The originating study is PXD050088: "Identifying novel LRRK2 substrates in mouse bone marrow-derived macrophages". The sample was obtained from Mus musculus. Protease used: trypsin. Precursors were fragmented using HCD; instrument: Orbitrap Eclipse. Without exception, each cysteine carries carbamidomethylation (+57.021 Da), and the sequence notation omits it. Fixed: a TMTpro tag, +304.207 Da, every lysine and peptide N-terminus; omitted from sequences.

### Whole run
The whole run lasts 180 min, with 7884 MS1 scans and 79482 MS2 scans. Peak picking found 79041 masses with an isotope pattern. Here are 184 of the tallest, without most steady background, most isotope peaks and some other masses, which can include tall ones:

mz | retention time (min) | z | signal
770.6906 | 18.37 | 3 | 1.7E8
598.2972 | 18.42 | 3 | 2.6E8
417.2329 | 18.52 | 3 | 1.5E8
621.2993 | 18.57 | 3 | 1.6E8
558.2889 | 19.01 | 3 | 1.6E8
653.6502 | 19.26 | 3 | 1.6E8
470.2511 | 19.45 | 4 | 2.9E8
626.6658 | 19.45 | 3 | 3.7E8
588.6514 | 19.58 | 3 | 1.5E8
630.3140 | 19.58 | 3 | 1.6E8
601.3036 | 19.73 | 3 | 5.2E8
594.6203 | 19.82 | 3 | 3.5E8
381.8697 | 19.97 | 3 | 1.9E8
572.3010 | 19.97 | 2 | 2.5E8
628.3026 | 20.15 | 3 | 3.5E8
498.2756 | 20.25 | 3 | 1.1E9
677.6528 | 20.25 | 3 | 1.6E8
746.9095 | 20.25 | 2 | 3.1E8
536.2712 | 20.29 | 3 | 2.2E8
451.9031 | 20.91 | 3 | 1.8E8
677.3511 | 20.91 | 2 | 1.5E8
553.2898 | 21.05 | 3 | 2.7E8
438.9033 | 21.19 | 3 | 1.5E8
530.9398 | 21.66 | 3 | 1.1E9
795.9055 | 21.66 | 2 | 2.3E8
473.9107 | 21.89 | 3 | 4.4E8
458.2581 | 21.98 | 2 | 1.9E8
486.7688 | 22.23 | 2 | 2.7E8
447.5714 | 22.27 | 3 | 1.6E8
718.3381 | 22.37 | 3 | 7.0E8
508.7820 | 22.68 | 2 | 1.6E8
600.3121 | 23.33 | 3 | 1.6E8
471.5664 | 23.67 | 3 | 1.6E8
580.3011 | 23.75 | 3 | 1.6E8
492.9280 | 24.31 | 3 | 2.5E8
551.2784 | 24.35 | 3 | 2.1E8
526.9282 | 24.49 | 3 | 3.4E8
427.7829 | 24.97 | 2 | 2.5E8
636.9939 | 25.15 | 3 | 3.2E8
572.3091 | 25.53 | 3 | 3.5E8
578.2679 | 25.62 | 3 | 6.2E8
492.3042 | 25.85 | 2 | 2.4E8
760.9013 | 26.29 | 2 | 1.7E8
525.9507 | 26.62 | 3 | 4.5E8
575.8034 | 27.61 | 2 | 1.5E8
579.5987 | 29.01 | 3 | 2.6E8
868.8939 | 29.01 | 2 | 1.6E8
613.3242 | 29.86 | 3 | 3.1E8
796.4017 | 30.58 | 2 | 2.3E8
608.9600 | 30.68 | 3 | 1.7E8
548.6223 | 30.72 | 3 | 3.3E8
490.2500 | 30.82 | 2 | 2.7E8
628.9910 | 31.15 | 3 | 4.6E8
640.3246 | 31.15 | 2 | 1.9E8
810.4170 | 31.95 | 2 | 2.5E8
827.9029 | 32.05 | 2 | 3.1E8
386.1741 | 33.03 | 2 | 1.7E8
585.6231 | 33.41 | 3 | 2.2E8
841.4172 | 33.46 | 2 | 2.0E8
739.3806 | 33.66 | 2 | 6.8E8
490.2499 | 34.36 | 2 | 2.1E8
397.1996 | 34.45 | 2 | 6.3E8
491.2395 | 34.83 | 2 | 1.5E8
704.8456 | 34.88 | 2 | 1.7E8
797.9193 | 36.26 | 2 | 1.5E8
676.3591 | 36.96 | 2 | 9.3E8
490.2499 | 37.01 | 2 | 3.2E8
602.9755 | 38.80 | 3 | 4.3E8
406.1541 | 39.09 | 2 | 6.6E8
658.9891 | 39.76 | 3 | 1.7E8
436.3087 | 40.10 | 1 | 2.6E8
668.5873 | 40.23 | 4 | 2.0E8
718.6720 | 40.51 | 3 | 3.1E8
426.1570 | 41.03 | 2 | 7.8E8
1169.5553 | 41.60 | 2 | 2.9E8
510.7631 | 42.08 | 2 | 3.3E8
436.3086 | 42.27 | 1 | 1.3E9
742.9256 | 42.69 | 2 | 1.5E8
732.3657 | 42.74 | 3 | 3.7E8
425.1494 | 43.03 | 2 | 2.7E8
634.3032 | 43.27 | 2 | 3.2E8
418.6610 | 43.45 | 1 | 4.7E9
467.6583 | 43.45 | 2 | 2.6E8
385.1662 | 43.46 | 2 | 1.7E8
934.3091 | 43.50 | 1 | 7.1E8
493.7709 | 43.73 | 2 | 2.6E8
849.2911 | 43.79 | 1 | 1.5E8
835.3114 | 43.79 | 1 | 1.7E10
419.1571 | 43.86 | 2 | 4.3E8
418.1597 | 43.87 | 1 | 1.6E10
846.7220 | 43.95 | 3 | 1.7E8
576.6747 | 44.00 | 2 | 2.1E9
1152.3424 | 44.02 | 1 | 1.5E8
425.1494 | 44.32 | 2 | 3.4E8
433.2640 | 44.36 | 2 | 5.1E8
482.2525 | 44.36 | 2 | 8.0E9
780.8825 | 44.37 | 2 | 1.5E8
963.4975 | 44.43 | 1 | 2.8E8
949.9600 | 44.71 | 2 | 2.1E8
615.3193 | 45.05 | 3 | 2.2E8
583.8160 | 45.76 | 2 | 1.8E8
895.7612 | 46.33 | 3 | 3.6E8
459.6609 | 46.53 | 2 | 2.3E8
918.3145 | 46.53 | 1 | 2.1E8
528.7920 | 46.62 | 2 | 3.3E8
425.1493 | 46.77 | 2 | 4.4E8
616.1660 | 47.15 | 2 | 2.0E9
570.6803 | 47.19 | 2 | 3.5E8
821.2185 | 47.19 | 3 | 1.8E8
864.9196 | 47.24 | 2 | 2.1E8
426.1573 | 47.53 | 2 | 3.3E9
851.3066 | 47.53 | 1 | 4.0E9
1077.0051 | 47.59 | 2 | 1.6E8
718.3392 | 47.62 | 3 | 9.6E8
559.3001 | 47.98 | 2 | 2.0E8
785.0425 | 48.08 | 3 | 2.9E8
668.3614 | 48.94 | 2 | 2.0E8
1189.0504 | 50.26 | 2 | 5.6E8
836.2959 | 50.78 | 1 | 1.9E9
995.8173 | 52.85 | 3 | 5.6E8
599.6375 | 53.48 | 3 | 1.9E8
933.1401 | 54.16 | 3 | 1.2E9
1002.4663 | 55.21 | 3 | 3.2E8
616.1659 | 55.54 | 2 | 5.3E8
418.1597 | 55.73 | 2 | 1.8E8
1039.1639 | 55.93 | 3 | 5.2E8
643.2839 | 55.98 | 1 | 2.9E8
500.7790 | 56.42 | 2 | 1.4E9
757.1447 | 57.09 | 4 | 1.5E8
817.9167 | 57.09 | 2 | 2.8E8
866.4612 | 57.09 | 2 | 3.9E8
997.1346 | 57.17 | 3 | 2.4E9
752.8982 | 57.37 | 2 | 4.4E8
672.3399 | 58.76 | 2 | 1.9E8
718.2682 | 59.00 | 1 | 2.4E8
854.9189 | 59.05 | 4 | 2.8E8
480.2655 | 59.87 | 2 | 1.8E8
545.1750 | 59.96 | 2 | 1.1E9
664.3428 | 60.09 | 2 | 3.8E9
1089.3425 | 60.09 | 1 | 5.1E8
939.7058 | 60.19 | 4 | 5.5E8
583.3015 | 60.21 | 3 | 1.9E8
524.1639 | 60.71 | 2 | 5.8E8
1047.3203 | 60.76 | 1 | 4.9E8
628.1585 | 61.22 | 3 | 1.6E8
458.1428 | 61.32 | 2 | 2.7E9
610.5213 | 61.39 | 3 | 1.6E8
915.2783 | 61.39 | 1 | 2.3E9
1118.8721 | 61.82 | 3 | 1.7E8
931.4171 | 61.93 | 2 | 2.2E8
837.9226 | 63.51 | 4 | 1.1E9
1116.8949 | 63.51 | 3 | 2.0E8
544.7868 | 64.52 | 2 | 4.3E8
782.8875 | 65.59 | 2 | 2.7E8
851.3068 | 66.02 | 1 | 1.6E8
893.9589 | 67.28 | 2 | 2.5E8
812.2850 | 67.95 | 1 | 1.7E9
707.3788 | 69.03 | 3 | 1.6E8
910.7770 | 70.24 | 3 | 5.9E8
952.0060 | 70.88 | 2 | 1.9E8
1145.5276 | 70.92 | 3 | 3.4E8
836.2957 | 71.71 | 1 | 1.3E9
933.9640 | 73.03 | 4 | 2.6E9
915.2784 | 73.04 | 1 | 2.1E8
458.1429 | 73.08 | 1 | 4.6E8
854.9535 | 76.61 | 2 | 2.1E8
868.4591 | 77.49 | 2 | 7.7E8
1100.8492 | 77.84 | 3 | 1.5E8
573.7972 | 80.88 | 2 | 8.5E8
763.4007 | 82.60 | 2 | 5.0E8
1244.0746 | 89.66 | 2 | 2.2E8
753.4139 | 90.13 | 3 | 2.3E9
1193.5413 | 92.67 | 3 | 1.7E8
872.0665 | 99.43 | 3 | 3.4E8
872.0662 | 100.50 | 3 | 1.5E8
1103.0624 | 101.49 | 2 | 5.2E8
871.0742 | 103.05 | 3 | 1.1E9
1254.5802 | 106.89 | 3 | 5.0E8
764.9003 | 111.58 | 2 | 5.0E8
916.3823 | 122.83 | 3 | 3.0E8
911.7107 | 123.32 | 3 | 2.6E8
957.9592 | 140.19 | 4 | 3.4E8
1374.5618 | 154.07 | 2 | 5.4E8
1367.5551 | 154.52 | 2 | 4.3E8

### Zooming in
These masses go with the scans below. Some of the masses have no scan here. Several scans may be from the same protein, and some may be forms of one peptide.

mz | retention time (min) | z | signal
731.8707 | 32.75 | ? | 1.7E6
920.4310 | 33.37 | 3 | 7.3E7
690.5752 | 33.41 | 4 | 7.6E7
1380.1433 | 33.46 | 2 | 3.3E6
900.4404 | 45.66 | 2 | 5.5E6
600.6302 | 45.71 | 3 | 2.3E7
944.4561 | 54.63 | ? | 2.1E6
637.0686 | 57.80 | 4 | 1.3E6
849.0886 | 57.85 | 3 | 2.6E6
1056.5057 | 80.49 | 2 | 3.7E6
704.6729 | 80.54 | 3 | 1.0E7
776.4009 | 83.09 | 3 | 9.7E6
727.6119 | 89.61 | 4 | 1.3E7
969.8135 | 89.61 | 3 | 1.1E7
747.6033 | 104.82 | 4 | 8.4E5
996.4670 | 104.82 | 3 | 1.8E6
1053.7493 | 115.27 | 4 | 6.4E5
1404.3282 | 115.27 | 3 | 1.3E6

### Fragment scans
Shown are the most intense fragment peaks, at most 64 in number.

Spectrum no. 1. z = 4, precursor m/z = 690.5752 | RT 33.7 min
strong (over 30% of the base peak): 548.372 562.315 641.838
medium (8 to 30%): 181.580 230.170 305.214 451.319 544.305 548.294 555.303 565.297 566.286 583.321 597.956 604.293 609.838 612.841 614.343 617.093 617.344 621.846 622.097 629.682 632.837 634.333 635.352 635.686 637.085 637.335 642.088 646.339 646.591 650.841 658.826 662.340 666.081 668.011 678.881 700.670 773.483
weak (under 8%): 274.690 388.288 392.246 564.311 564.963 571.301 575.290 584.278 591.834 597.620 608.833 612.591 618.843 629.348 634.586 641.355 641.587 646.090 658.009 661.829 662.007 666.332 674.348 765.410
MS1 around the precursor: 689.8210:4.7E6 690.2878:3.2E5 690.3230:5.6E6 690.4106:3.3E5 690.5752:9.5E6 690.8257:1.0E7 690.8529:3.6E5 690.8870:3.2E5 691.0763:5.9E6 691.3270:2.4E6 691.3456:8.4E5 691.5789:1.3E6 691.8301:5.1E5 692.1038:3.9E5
Matched peaks:
274.690: y2++
305.214: tag ion
392.246: b1
451.319: y1
548.372: y2
562.315: b3-H3PO4
604.293: b8-H3PO4++
666.081: p-H3PO4++++
666.332: p-H3PO4++++ M+1
678.881: y10-H3PO4++
700.670: y15+++
773.483: y4
Possible peptides: {"SST[Phospho]PPRQS[Phospho]PSRSSS[Phospho]PQPK": 0.20, "SS[Phospho]TPPRQS[Phospho]PSRSSS[Phospho]PQPK": 0.05, "SST[Phospho]PPRQS[Phospho]PS[Phospho]RSSSPQPK": 0.05, "SST[Phospho]PPRQS[Phospho]PSRS[Phospho]SSPQPK": 0.05, "other": 0.65}
From: Serine/arginine repetitive matrix protein 2 (Srrm2, Q8BTI8), if the peptide is right

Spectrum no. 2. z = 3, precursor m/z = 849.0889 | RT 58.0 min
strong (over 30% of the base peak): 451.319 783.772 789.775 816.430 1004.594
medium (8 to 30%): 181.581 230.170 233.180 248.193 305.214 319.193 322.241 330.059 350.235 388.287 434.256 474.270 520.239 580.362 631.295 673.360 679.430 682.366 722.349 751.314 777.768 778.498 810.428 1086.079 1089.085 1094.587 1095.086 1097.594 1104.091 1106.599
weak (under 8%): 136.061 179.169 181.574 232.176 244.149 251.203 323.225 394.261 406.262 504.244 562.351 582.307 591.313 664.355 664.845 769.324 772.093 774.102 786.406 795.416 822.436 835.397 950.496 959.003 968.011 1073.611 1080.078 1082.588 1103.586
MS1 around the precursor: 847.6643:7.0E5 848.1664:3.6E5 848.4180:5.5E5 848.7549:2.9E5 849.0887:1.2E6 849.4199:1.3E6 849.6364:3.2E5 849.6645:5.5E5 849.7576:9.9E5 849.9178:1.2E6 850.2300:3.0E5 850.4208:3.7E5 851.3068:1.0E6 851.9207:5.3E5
Matched peaks:
305.214: tag ion
451.319: y1
474.270: b6-H3PO4++
562.351: y2-H2O
580.362: y2
582.307: b8-H3PO4++
631.295: b8++
679.430: y3
722.349: b10-H3PO4++
778.498: y4
816.430: p-H3PO4+++
835.397: b12-H3PO4++
1004.594: y6
1073.611: y7-H3PO4
Possible peptides: {"S[Phospho]SRRSSSELS[Phospho]PEVVEK": 0.30, "SSRRSS[Phospho]SELS[Phospho]PEVVEK": 0.25, "SS[Phospho]RRSSSELS[Phospho]PEVVEK": 0.20, "SSRRS[Phospho]SSELS[Phospho]PEVVEK": 0.20}
From: Serine/arginine repetitive matrix protein 2 (Srrm2, Q8BTI8)

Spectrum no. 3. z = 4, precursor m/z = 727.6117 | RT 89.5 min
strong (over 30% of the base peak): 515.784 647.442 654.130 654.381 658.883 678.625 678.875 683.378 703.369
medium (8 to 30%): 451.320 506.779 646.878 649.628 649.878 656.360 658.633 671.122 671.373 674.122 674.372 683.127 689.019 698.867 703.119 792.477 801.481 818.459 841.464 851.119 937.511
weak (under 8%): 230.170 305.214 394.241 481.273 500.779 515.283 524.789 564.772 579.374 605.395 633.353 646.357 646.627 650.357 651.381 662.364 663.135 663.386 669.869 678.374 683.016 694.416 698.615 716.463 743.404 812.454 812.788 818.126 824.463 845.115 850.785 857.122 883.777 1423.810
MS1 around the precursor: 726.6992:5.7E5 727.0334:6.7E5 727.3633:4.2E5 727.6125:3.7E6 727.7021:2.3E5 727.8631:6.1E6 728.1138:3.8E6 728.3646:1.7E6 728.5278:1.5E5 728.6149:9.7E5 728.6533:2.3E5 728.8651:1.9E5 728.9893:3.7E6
Matched peaks:
305.214: tag ion
394.241: b5-H3PO4++
451.320: y1
481.273: b7-H3PO4++
564.772: b8-H3PO4++
579.374: y8-H3PO4++
647.442: y3
694.416: y10-H3PO4++
703.119: p-H3PO4++++
703.369: p-H3PO4++++ M+1
716.463: y4-H3PO4
743.404: y10++
792.477: y12-H3PO4++
841.464: y12++
Possible peptides: {"GS[Phospho]LSRSSS[Phospho]PVTELTARS[Phospho]PVK": 0.40, "GSLS[Phospho]RSSS[Phospho]PVTELTARS[Phospho]PVK": 0.30, "other": 0.30}
From: Serine/arginine repetitive matrix protein 2 (Srrm2, Q8BTI8), if the peptide is right

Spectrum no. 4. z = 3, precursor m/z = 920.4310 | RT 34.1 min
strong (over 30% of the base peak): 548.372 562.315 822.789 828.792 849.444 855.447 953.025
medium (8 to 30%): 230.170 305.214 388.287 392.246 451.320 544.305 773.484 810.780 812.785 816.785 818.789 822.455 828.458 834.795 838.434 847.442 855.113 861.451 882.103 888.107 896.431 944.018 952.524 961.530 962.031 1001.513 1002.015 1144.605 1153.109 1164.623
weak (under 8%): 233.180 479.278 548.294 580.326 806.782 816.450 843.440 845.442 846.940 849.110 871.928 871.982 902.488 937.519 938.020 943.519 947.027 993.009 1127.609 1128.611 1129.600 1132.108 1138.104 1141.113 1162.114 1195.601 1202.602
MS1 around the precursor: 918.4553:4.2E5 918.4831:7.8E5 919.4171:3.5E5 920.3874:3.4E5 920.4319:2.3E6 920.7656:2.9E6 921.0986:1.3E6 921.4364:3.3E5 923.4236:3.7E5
Matched peaks:
305.214: tag ion
392.246: b1
451.320: y1
479.278: b2
548.372: y2
562.315: b3-H3PO4
773.484: y4
1001.513: y15-H3PO4++
1002.015: y15-H3PO4++ M+1
1127.609: b8-H3PO4
1128.611: b8-H3PO4 M+1
Possible peptides: {"SST[Phospho]PPRQSPS[Phospho]RSSS[Phospho]PQPK": 0.15, "SST[Phospho]PPRQSPSRS[Phospho]SS[Phospho]PQPK": 0.10, "SST[Phospho]PPRQSPSRSS[Phospho]S[Phospho]PQPK": 0.10, "SSTPPRQS[Phospho]PS[Phospho]RSSS[Phospho]PQPK": 0.05, "other": 0.60}
From: Serine/arginine repetitive matrix protein 2 (Srrm2, Q8BTI8), if the peptide is right

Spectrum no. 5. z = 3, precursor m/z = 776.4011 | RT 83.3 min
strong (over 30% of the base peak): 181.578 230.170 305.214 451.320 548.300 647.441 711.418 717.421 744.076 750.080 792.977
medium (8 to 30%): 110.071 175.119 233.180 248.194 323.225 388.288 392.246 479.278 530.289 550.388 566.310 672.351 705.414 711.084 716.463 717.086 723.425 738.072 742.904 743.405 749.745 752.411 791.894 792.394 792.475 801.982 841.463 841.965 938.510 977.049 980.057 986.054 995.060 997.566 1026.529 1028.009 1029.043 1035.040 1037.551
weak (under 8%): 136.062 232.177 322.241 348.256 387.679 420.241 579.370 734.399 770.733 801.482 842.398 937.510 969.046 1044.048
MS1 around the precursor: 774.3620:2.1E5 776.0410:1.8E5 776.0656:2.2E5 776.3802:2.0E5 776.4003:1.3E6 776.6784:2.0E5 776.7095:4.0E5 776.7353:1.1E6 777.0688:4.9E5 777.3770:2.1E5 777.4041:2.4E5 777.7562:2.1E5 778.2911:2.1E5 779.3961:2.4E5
Matched peaks:
305.214: tag ion
392.246: b1
451.320: y1
479.278: b2
548.300: b3-H3PO4
550.388: y2
579.370: y8-H3PO4++
647.441: y3
716.463: y4-H3PO4
734.399: y10-H2O++
743.405: y10++
791.894: b12-H3PO4++
792.394: b12-H3PO4++ M+1
792.475: y12-H3PO4++
841.463: y12++
841.965: y12++ M+1
842.398: b5
Possible peptides: {"SSS[Phospho]PVTELTARS[Phospho]PVK": 0.95}
From: Serine/arginine repetitive matrix protein 2 (Srrm2, Q8BTI8)

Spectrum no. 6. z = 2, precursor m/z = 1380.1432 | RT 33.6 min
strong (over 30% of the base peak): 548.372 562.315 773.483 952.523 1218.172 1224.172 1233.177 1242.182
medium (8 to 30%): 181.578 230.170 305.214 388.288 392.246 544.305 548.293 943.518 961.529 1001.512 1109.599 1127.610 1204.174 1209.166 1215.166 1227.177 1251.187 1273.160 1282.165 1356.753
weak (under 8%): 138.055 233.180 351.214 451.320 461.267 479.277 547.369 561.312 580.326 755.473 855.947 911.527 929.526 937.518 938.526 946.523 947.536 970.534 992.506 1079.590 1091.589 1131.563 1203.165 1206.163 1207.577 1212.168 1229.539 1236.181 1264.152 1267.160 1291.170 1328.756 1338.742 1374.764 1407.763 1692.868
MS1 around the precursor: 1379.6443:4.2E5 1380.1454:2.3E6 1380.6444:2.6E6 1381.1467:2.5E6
Matched peaks:
305.214: tag ion
351.214: internal PPR
392.246: b1
451.320: y1
461.267: b2-H2O
479.277: b2
548.372: y2
562.315: b3-H3PO4
755.473: y4-H2O
773.483: y4
1001.512: y15-H3PO4++
1207.577: b8-H3PO4
1356.753: y10-H3PO4
Possible peptides: {"SST[Phospho]PPRQS[Phospho]PSRSSS[Phospho]PQPK": 0.55, "SST[Phospho]PPRQS[Phospho]PSRS[Phospho]SSPQPK": 0.05, "SSTPPRQS[Phospho]PS[Phospho]RSSS[Phospho]PQPK": 0.05, "SSTPPRQS[Phospho]PSRS[Phospho]SS[Phospho]PQPK": 0.05, "other": 0.30}
From: Serine/arginine repetitive matrix protein 2 (Srrm2, Q8BTI8), if the peptide is right

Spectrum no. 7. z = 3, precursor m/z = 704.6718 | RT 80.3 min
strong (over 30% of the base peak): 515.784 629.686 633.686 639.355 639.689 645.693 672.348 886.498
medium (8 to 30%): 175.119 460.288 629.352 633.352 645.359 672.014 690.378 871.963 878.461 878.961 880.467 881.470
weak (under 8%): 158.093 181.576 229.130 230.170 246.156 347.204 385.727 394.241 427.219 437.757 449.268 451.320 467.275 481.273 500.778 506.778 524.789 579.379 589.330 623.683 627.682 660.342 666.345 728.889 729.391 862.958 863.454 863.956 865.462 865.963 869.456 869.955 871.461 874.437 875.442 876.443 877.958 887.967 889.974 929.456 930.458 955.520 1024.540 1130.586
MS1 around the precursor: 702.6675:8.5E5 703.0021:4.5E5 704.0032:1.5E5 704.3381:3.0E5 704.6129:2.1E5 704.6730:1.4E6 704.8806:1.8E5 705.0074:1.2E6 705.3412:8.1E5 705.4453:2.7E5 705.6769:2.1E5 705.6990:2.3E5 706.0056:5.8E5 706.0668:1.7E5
Matched peaks:
158.093: y1-NH3
175.119: y1
229.130: y2-NH3
246.156: y2
347.204: y3
394.241: b5-H3PO4++
437.757: b6-H3PO4++
449.268: b2
460.288: y4
481.273: b7-H3PO4++
589.330: y5
672.014: p-H3PO4+++
690.378: y6
886.498: y8
955.520: y9-H3PO4
Possible peptides: {"GSLS[Phospho]RSSS[Phospho]PVTELTAR": 0.80, "GSLSRS[Phospho]SS[Phospho]PVTELTAR": 0.10, "GS[Phospho]LSRSSS[Phospho]PVTELTAR": 0.05}
From: Serine/arginine repetitive matrix protein 2 (Srrm2, Q8BTI8)

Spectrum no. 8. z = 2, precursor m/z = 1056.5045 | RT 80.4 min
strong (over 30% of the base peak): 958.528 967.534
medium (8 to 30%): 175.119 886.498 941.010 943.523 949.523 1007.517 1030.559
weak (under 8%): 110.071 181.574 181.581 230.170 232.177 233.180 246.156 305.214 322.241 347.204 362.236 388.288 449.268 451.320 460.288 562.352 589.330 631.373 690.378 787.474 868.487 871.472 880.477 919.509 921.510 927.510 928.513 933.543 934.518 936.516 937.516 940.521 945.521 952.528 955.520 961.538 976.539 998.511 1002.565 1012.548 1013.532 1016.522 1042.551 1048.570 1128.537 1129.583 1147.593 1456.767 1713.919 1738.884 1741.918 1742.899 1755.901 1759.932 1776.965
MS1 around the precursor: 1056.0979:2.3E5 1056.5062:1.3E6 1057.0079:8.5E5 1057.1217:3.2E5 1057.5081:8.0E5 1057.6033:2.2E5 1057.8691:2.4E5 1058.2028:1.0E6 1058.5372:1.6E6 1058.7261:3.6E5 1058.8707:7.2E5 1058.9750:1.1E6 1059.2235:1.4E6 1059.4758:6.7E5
Matched peaks:
175.119: y1
246.156: y2
305.214: tag ion
347.204: y3
362.236: b1
449.268: b2
460.288: y4
562.352: b3
589.330: y5
631.373: b4-H3PO4
690.378: y6
787.474: b5-H3PO4
868.487: y8-H2O
886.498: y8
955.520: y9-H3PO4
961.538: b7-H3PO4
1007.517: p-H3PO4++
1042.551: y10-H3PO4
1128.537: b8-H3PO4
1129.583: y11-H3PO4
Possible peptides: {"GSLS[Phospho]RSSS[Phospho]PVTELTAR": 0.98}
From: Serine/arginine repetitive matrix protein 2 (Srrm2, Q8BTI8)

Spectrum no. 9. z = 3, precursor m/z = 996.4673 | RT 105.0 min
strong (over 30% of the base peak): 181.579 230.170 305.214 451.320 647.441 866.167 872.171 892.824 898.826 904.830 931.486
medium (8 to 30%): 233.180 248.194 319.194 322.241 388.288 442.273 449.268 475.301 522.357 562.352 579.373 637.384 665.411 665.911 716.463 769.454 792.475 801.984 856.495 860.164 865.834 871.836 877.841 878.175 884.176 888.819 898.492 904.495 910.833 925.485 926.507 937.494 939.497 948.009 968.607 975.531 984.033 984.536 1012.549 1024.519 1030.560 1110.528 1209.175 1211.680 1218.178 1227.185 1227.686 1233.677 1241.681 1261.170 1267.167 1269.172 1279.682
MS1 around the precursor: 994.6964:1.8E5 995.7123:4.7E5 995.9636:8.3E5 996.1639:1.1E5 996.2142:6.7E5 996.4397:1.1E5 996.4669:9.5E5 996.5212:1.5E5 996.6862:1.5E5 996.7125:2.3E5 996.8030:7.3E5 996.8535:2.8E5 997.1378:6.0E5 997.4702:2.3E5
Matched peaks:
305.214: tag ion
449.268: b2
451.320: y1
562.352: b3
579.373: y8-H3PO4++
647.441: y3
716.463: y4-H3PO4
792.475: y12-H3PO4++
Possible peptides: {"GSLS[Phospho]RSS[Phospho]S[Phospho]PVTELTARS[Phospho]PVK": 0.20, "GSLS[Phospho]RS[Phospho]SS[Phospho]PVTELTARS[Phospho]PVK": 0.15, "GSLSRS[Phospho]S[Phospho]S[Phospho]PVTELTARS[Phospho]PVK": 0.15, "other": 0.50}
From: Serine/arginine repetitive matrix protein 2 (Srrm2, Q8BTI8), if the peptide is right

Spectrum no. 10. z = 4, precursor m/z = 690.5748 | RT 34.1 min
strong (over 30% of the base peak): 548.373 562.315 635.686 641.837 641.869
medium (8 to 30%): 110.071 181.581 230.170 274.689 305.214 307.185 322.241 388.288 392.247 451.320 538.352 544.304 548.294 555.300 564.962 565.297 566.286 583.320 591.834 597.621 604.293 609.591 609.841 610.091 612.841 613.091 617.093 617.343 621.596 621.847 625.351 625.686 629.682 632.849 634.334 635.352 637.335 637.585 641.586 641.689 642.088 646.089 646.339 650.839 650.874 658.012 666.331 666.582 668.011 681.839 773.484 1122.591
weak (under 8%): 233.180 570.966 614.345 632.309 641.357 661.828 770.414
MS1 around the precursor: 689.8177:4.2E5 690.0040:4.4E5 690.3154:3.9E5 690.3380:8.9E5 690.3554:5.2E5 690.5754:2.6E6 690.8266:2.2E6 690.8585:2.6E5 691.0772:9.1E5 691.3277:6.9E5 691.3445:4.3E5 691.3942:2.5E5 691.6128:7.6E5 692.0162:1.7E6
Matched peaks:
274.689: y2++
305.214: tag ion
392.247: b1
451.320: y1
548.373: y2
562.315: b3-H3PO4
604.293: b8-H3PO4++
773.484: y4
Possible peptides: {"SST[Phospho]PPRQS[Phospho]PSRSSS[Phospho]PQPK": 0.35, "SS[Phospho]TPPRQS[Phospho]PSRSSS[Phospho]PQPK": 0.10, "SST[Phospho]PPRQS[Phospho]PS[Phospho]RSSSPQPK": 0.10, "SST[Phospho]PPRQS[Phospho]PSRS[Phospho]SSPQPK": 0.10, "other": 0.35}
From: Serine/arginine repetitive matrix protein 2 (Srrm2, Q8BTI8), if the peptide is right

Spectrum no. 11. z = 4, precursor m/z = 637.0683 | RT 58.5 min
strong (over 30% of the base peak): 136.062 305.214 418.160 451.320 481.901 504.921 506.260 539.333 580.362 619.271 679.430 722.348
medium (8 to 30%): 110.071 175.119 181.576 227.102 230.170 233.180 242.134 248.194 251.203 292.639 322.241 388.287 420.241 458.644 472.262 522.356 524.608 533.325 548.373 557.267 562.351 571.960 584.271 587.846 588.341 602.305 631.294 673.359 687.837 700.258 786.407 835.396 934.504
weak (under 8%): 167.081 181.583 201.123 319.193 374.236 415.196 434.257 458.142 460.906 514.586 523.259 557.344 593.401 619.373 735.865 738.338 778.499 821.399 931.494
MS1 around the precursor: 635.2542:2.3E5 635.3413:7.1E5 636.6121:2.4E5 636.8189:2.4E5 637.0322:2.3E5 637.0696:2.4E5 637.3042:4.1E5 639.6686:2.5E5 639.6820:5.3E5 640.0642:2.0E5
Matched peaks:
305.214: tag ion
451.320: y1
523.259: b6++
562.351: y2-H2O
580.362: y2
631.294: b8++
679.430: y3
687.837: b9++
722.348: b10-H3PO4++
778.499: y4
835.396: b12-H3PO4++
Possible peptides: {"S[Phospho]SRRSSSELS[Phospho]PEVVEK": 0.55, "SSRRSS[Phospho]SELS[Phospho]PEVVEK": 0.15, "SS[Phospho]RRSSSELS[Phospho]PEVVEK": 0.15, "SSRRS[Phospho]SSELS[Phospho]PEVVEK": 0.10}
From: Serine/arginine repetitive matrix protein 2 (Srrm2, Q8BTI8)

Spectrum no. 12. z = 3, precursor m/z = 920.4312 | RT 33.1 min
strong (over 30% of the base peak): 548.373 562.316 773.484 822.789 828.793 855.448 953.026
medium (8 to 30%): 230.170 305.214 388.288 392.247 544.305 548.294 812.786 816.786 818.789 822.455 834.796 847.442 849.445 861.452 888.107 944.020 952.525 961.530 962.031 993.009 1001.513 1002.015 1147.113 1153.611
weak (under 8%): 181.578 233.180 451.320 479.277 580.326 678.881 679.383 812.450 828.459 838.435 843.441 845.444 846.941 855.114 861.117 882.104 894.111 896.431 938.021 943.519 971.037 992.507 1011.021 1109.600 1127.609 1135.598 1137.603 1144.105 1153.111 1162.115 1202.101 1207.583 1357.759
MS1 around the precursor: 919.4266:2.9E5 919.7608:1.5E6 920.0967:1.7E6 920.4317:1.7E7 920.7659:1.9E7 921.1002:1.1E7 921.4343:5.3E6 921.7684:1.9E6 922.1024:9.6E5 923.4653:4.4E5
Matched peaks:
305.214: tag ion
392.247: b1
451.320: y1
479.277: b2
548.373: y2
562.316: b3-H3PO4
678.881: y10-H3PO4++
679.383: y10-H3PO4++ M+1
773.484: y4
1001.513: y15-H3PO4++
1002.015: y15-H3PO4++ M+1
1207.583: b8-H3PO4
Possible peptides: {"SST[Phospho]PPRQS[Phospho]PSRSSS[Phospho]PQPK": 0.25, "SST[Phospho]PPRQS[Phospho]PS[Phospho]RSSSPQPK": 0.15, "SST[Phospho]PPRQS[Phospho]PSRS[Phospho]SSPQPK": 0.10, "SST[Phospho]PPRQSPS[Phospho]RSSS[Phospho]PQPK": 0.05, "other": 0.45}
From: Serine/arginine repetitive matrix protein 2 (Srrm2, Q8BTI8), if the peptide is right

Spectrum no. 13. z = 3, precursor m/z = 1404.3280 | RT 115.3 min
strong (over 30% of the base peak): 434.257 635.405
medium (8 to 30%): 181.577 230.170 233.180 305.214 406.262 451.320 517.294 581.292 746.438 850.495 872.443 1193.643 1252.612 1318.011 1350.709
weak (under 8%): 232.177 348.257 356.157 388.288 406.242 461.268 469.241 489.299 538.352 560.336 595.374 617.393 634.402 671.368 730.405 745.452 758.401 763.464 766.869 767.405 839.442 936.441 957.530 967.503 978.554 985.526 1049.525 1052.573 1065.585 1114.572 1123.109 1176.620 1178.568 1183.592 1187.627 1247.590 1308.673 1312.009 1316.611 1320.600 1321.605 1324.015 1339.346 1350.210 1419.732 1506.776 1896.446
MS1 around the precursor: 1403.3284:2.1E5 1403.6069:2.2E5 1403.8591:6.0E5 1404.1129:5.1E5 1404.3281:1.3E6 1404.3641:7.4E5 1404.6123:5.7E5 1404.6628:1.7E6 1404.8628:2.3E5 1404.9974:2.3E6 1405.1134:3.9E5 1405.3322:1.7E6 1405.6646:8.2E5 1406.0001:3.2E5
Matched peaks:
305.214: tag ion
356.157: internal PGSN
406.262: a1
434.257: b1
451.320: y1
469.241: internal PGSNI
517.294: b2-CH4SO
538.352: y2
581.292: b2
617.393: y3-H2O
635.405: y3
671.368: b4-CH4SO
745.452: y4-H2O
746.438: y4-NH3
758.401: b5-CH4SO
763.464: y4
850.495: y5
872.443: b6-CH4SO
936.441: b6
978.554: y6
985.526: b7-CH4SO
1049.525: b7
1065.585: y7
1114.572: b8-CH4SO
1123.109: y18++
1176.620: y8-NH3
1178.568: b8
1187.627: y19++
1193.643: y8
1247.590: b9-H3PO4
1308.673: y9
1350.210: y22++
1350.709: y22++ M+1
Possible peptides: {"EM[Oxidation]PGSNIES[Phospho]S[Phospho]PEVEERPAVLSALDQSQSQPSK": 0.98}
From: Serine/arginine repetitive matrix protein 2 (Srrm2, Q8BTI8)

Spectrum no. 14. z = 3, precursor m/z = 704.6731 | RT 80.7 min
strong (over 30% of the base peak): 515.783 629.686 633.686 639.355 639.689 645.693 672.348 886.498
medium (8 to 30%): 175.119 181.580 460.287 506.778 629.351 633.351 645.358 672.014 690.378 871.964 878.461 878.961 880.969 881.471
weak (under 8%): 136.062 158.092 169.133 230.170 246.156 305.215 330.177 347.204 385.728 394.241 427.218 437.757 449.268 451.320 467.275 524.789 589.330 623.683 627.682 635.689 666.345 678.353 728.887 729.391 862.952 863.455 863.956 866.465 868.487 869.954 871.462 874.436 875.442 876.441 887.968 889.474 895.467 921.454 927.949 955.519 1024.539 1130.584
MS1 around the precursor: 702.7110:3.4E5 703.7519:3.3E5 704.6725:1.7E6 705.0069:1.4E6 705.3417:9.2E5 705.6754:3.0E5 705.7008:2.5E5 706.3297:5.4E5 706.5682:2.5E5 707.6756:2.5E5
Same neutral mass as scan 8, in a different charge state and at about the same time. Shared peaks include scan 8's b2, y1, y2, y3, y4, y5, y6 and y8.
Matched peaks:
158.092: y1-NH3
175.119: y1
246.156: y2
305.215: tag ion
330.177: y3-NH3
347.204: y3
394.241: b5-H3PO4++
437.757: b6-H3PO4++
449.268: b2
460.287: y4
589.330: y5
672.014: p-H3PO4+++
690.378: y6
868.487: y8-H2O
886.498: y8
955.519: y9-H3PO4
Possible peptides: {"GSLS[Phospho]RSSS[Phospho]PVTELTAR": 0.75, "GSLSRS[Phospho]SS[Phospho]PVTELTAR": 0.05, "GSLS[Phospho]RSS[Phospho]SPVTELTAR": 0.05, "GS[Phospho]LSRSSS[Phospho]PVTELTAR": 0.05}
From: Serine/arginine repetitive matrix protein 2 (Srrm2, Q8BTI8)

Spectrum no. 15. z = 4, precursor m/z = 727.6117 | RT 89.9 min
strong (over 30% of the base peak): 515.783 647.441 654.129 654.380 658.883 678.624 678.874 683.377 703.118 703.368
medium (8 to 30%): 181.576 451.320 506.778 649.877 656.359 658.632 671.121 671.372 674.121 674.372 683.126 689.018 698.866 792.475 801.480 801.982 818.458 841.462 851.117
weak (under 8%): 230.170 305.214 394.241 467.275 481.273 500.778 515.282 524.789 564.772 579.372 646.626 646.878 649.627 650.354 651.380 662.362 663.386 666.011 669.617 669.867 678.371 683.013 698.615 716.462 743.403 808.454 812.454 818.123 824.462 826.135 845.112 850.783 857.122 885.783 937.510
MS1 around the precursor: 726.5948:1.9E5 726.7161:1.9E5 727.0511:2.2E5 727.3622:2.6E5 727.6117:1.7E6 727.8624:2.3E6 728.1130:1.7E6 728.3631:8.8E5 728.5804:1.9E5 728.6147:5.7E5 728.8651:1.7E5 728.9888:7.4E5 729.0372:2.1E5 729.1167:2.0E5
Matched peaks:
305.214: tag ion
394.241: b5-H3PO4++
451.320: y1
481.273: b7-H3PO4++
564.772: b8-H3PO4++
579.372: y8-H3PO4++
647.441: y3
703.118: p-H3PO4++++
703.368: p-H3PO4++++ M+1
716.462: y4-H3PO4
743.403: y10++
792.475: y12-H3PO4++
841.462: y12++
Possible peptides: {"GSLS[Phospho]RSSS[Phospho]PVTELTARS[Phospho]PVK": 0.35, "GS[Phospho]LSRSSS[Phospho]PVTELTARS[Phospho]PVK": 0.35, "GSLSRS[Phospho]SS[Phospho]PVTELTARS[Phospho]PVK": 0.05, "other": 0.25}
From: Serine/arginine repetitive matrix protein 2 (Srrm2, Q8BTI8), if the peptide is right

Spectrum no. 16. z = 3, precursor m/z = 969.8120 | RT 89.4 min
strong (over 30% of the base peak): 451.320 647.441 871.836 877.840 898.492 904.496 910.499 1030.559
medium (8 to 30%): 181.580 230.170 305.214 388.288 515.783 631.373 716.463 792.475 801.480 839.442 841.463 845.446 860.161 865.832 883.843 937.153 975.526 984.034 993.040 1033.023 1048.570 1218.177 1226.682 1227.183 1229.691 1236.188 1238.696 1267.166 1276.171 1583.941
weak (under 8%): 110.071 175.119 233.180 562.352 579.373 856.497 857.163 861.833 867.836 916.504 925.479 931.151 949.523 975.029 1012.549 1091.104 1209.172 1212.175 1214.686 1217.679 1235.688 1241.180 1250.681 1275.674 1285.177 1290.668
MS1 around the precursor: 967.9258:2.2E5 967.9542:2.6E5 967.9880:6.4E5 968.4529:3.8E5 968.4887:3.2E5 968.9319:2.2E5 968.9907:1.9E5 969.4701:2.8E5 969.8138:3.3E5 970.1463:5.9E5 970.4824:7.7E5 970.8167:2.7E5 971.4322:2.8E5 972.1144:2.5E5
Matched peaks:
305.214: tag ion
451.320: y1
562.352: b3
579.373: y8-H3PO4++
631.373: b4-H3PO4
647.441: y3
716.463: y4-H3PO4
792.475: y12-H3PO4++
841.463: y12++
937.153: p-H3PO4+++
1238.696: y8-NH3
1583.941: y12-H3PO4
Possible peptides: {"GSLS[Phospho]RSSS[Phospho]PVTELTARS[Phospho]PVK": 0.40, "GSLSRS[Phospho]SS[Phospho]PVTELTARS[Phospho]PVK": 0.20, "GSLSRSS[Phospho]S[Phospho]PVTELTARS[Phospho]PVK": 0.10, "other": 0.30}
From: Serine/arginine repetitive matrix protein 2 (Srrm2, Q8BTI8), if the peptide is right

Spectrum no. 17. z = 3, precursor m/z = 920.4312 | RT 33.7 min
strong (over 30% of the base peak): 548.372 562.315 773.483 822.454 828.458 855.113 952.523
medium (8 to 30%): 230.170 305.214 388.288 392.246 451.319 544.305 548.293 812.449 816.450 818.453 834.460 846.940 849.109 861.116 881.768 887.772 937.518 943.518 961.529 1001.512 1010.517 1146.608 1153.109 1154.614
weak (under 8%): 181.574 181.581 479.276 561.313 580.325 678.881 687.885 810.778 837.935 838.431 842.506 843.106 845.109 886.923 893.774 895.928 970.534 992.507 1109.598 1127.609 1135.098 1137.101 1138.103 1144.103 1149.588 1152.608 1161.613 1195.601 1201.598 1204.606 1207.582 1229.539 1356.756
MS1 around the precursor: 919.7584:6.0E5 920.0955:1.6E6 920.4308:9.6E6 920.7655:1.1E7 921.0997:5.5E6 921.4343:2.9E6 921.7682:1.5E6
Matched peaks:
305.214: tag ion
392.246: b1
451.319: y1
479.276: b2
548.372: y2
562.315: b3-H3PO4
678.881: y10-H3PO4++
773.483: y4
842.506: y5-H3PO4
887.772: p-H3PO4+++
1001.512: y15-H3PO4++
1207.582: b8-H3PO4
1356.756: y10-H3PO4
Possible peptides: {"SST[Phospho]PPRQS[Phospho]PSRSSS[Phospho]PQPK": 0.60, "SST[Phospho]PPRQS[Phospho]PS[Phospho]RSSSPQPK": 0.15, "SST[Phospho]PPRQS[Phospho]PSRS[Phospho]SSPQPK": 0.10, "SST[Phospho]PPRQS[Phospho]PSRSS[Phospho]SPQPK": 0.05}
From: Serine/arginine repetitive matrix protein 2 (Srrm2, Q8BTI8)

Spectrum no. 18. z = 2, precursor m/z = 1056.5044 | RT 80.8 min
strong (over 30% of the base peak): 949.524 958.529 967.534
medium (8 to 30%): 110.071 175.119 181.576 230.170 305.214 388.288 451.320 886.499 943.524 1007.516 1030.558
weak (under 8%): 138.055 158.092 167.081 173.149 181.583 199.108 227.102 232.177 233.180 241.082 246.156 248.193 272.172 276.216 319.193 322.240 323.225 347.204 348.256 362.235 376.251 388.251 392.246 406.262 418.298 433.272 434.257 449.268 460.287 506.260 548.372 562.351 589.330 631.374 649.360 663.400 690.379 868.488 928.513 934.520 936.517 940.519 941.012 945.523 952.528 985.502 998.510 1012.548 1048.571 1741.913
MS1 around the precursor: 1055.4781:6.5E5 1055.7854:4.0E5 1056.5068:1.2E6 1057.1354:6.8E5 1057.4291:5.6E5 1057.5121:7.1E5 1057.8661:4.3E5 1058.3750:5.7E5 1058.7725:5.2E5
The same precursor as scan 8 and at about the same time. Recurring here: that scan's b3, y1, y2, y3, y4, y5, y6 and y8.
Matched peaks:
158.092: y1-NH3
175.119: y1
246.156: y2
305.214: tag ion
347.204: y3
362.235: b1
449.268: b2
460.287: y4
562.351: b3
589.330: y5
631.374: b4-H3PO4
690.379: y6
868.488: y8-H2O
886.499: y8
1007.516: p-H3PO4++
Possible peptides: {"GSLS[Phospho]RSSS[Phospho]PVTELTAR": 0.50, "GSLSRS[Phospho]SS[Phospho]PVTELTAR": 0.20, "GSLSRSS[Phospho]S[Phospho]PVTELTAR": 0.15}
From: Serine/arginine repetitive matrix protein 2 (Srrm2, Q8BTI8)

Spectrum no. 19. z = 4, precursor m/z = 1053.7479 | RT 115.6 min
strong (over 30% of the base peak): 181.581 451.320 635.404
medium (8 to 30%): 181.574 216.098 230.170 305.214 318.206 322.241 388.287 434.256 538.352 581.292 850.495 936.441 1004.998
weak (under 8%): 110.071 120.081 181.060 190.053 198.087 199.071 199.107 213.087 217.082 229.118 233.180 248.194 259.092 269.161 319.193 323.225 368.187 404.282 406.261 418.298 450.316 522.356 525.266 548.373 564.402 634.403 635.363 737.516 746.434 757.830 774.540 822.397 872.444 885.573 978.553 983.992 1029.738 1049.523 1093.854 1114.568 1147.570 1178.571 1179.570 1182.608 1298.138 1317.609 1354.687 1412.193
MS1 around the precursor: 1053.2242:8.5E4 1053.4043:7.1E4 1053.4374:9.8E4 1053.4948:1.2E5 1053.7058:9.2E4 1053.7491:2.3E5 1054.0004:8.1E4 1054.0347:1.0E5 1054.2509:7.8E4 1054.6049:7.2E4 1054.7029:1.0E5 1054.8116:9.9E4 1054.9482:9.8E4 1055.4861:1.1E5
Matched peaks:
198.087: internal QS-H2O
216.098: internal QS
229.118: internal EV
259.092: internal EE
305.214: tag ion
318.206: y3++
406.261: a1
434.256: b1
451.320: y1
538.352: y2
581.292: b2
635.404: y3
746.434: y4-NH3
822.397: b5
850.495: y5
872.444: b6-CH4SO
936.441: b6
978.553: y6
1049.523: b7
1114.568: b8-CH4SO
1178.571: b8
1179.570: b8 M+1
Possible peptides: {"EM[Oxidation]PGSNIES[Phospho]S[Phospho]PEVEERPAVLSALDQSQSQPSK isolated at M+1": 0.25, "EM[Oxidation]PGSNIESS[Phospho]PEVEERPAVLSALDQS[Phospho]QSQPSK isolated at M+1": 0.25, "EM[Oxidation]PGSNIESS[Phospho]PEVEERPAVLS[Phospho]ALDQSQSQPSK isolated at M+1": 0.20, "EM[Oxidation]PGSNIES[Phospho]SPEVEERPAVLSALDQS[Phospho]QSQPSK isolated at M+1": 0.10, "other": 0.20}
From: Serine/arginine repetitive matrix protein 2 (Srrm2, Q8BTI8), if the peptide is right

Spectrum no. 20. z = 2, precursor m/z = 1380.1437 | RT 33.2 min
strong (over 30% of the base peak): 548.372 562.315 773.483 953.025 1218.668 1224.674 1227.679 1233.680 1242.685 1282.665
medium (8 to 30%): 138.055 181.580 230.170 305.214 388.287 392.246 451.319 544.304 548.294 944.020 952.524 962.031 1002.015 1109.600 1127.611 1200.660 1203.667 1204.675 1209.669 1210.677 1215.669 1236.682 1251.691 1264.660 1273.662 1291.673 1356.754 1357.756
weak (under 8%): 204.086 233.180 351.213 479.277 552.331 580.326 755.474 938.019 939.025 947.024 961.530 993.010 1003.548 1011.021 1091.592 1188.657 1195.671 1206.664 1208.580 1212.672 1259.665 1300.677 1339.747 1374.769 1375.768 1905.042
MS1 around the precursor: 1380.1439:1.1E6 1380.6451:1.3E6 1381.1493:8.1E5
Matched peaks:
305.214: tag ion
351.213: internal PPR
392.246: b1
451.319: y1
479.277: b2
548.372: y2
552.331: a3
562.315: b3-H2O
580.326: b3
755.474: y4-H2O
773.483: y4
1127.611: b8-H3PO4
1224.674: b9-H3PO4
Possible peptides: {"SSTPPRQS[Phospho]PS[Phospho]RSSS[Phospho]PQPK": 0.20, "SSTPPRQS[Phospho]PSRS[Phospho]SS[Phospho]PQPK": 0.15, "SSTPPRQS[Phospho]PSRSS[Phospho]S[Phospho]PQPK": 0.15, "SST[Phospho]PPRQS[Phospho]PSRSSS[Phospho]PQPK": 0.05, "other": 0.45}
From: Serine/arginine repetitive matrix protein 2 (Srrm2, Q8BTI8), if the peptide is right

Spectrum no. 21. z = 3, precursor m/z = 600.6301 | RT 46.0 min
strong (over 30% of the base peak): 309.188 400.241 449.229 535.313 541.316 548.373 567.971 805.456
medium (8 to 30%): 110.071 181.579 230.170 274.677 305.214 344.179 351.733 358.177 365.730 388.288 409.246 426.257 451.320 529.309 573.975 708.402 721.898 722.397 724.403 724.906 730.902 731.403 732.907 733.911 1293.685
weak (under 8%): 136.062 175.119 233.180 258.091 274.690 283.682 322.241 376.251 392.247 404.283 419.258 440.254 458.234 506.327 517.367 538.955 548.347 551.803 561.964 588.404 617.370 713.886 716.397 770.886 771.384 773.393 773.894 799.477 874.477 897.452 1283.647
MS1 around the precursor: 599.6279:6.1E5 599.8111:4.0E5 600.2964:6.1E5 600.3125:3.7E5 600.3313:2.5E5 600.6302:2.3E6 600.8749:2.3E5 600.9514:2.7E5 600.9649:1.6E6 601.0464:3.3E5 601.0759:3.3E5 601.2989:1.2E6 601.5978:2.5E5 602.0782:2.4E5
Matched peaks:
258.091: internal PC
274.677: b2++
274.690: y2++
305.214: tag ion
309.188: b3-H3PO4++
358.177: b3++
365.730: b4-H3PO4++
392.247: b1
449.229: b5-H3PO4++
451.320: y1
548.347: b2
548.373: y2
567.971: p-H3PO4+++
617.370: b3-H3PO4
708.402: y3
805.456: y4
874.477: y5-H3PO4
897.452: b5-H3PO4
Possible peptides: {"SRS[Phospho]IS[Phospho]PCPK": 0.99}
From: Serine/arginine repetitive matrix protein 2 (Srrm2, Q8BTI8)

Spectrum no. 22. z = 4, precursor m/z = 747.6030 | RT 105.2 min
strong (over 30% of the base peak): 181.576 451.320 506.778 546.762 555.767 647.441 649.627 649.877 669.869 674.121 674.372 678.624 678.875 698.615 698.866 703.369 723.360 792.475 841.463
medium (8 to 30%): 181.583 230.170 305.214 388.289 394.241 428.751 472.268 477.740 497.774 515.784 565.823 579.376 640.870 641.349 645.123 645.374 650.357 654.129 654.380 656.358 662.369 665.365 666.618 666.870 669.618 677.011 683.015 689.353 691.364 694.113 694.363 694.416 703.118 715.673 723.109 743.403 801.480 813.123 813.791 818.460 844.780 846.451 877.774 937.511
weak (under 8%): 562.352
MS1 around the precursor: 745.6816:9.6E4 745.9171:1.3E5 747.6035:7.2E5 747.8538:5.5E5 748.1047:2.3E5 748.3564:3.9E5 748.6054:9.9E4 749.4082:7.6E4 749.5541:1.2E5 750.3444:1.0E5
Matched peaks:
305.214: tag ion
394.241: b5-H3PO4++
451.320: y1
477.740: b6-H3PO4++
562.352: b3
647.441: y3
694.416: y10-H3PO4++
723.109: p-H3PO4++++
723.360: p-H3PO4++++ M+1
743.403: y10++
792.475: y12-H3PO4++
841.463: y12++
Possible peptides: {"GSLS[Phospho]RS[Phospho]SS[Phospho]PVTELTARS[Phospho]PVK": 0.40, "GSLS[Phospho]RS[Phospho]SS[Phospho]PVTELT[Phospho]ARSPVK": 0.05, "GS[Phospho]LSRS[Phospho]SS[Phospho]PVTELTARS[Phospho]PVK": 0.05, "other": 0.50}
From: Serine/arginine repetitive matrix protein 2 (Srrm2, Q8BTI8), if the peptide is right

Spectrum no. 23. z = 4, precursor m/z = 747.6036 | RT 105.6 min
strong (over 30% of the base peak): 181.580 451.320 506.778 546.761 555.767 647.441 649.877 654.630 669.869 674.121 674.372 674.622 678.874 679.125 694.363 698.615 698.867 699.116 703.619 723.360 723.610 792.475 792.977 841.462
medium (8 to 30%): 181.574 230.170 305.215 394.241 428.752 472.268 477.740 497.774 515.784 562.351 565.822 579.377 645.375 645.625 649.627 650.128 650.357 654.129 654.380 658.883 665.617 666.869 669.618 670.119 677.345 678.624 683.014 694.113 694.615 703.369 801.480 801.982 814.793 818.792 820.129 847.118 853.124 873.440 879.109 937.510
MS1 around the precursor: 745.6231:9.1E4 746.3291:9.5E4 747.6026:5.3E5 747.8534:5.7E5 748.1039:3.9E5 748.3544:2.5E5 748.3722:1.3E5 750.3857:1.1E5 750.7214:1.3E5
Matched peaks:
305.215: tag ion
394.241: b5-H3PO4++
451.320: y1
477.740: b6-H3PO4++
562.351: b3
579.377: y8-H3PO4++
647.441: y3
792.475: y12-H3PO4++
792.977: y12-H3PO4++ M+1
841.462: y12++
Possible peptides: {"GSLS[Phospho]RS[Phospho]SS[Phospho]PVTELTARS[Phospho]PVK": 0.45, "GSLS[Phospho]RS[Phospho]SS[Phospho]PVTELT[Phospho]ARSPVK": 0.10, "GSLS[Phospho]RSS[Phospho]S[Phospho]PVTELTARS[Phospho]PVK": 0.05, "GS[Phospho]LSRS[Phospho]SS[Phospho]PVTELTARS[Phospho]PVK": 0.05, "other": 0.35}
From: Serine/arginine repetitive matrix protein 2 (Srrm2, Q8BTI8), if the peptide is right

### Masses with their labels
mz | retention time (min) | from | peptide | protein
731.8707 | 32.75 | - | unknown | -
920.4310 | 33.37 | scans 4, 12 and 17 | SST[Phospho]PPRQS[Phospho]PSRSSS[Phospho]PQPK (site uncertain) | Srrm2
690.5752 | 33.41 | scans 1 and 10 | SST[Phospho]PPRQS[Phospho]PSRSSS[Phospho]PQPK (only a guess) | Srrm2, if the peptide is right
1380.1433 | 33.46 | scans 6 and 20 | SST[Phospho]PPRQS[Phospho]PSRSSS[Phospho]PQPK (uncertain) | Srrm2, if the peptide is right
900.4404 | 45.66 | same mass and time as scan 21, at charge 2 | SRS[Phospho]IS[Phospho]PCPK | Srrm2
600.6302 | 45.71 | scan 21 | SRS[Phospho]IS[Phospho]PCPK | Srrm2
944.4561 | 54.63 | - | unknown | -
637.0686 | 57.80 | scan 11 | S[Phospho]SRRSSSELS[Phospho]PEVVEK (site uncertain) | Srrm2
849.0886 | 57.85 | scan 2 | S[Phospho]SRRSSSELS[Phospho]PEVVEK (site uncertain) | Srrm2
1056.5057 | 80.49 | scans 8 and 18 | GSLS[Phospho]RSSS[Phospho]PVTELTAR | Srrm2
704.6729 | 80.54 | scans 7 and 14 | GSLS[Phospho]RSSS[Phospho]PVTELTAR (site uncertain) | Srrm2
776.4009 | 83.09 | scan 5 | SSS[Phospho]PVTELTARS[Phospho]PVK | Srrm2
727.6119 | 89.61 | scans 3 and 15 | GS[Phospho]LSRSSS[Phospho]PVTELTARS[Phospho]PVK (only a guess) | Srrm2, if the peptide is right
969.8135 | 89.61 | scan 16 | GSLS[Phospho]RSSS[Phospho]PVTELTARS[Phospho]PVK (only a guess) | Srrm2, if the peptide is right
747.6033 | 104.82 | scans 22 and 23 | GSLS[Phospho]RS[Phospho]SS[Phospho]PVTELTARS[Phospho]PVK (only a guess) | Srrm2, if the peptide is right
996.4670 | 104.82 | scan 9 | GSLS[Phospho]RSS[Phospho]S[Phospho]PVTELTARS[Phospho]PVK (only a guess) | Srrm2, if the peptide is right
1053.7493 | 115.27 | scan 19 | EM[Oxidation]PGSNIES[Phospho]S[Phospho]PEVEERPAVLSALDQSQSQPSK isolated at M+1 (only a guess) | Srrm2, if the peptide is right
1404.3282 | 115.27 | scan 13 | EM[Oxidation]PGSNIES[Phospho]S[Phospho]PEVEERPAVLSALDQSQSQPSK | Srrm2

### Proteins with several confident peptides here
- Scans 2, 5, 7, 8, 11, 13, 14, 17, 18 and 21: 6 peptides of Serine/arginine repetitive matrix protein 2 (Srrm2, Q8BTI8). These scans cover residues 875-892, 924-932, 1061-1080, 1221-1252 and 1334-1349 of its 2703 residues. Scans 1, 3, 4, 6, 9, 10, 12, 15, 16, 19, 20, 22 and 23 may belong here too.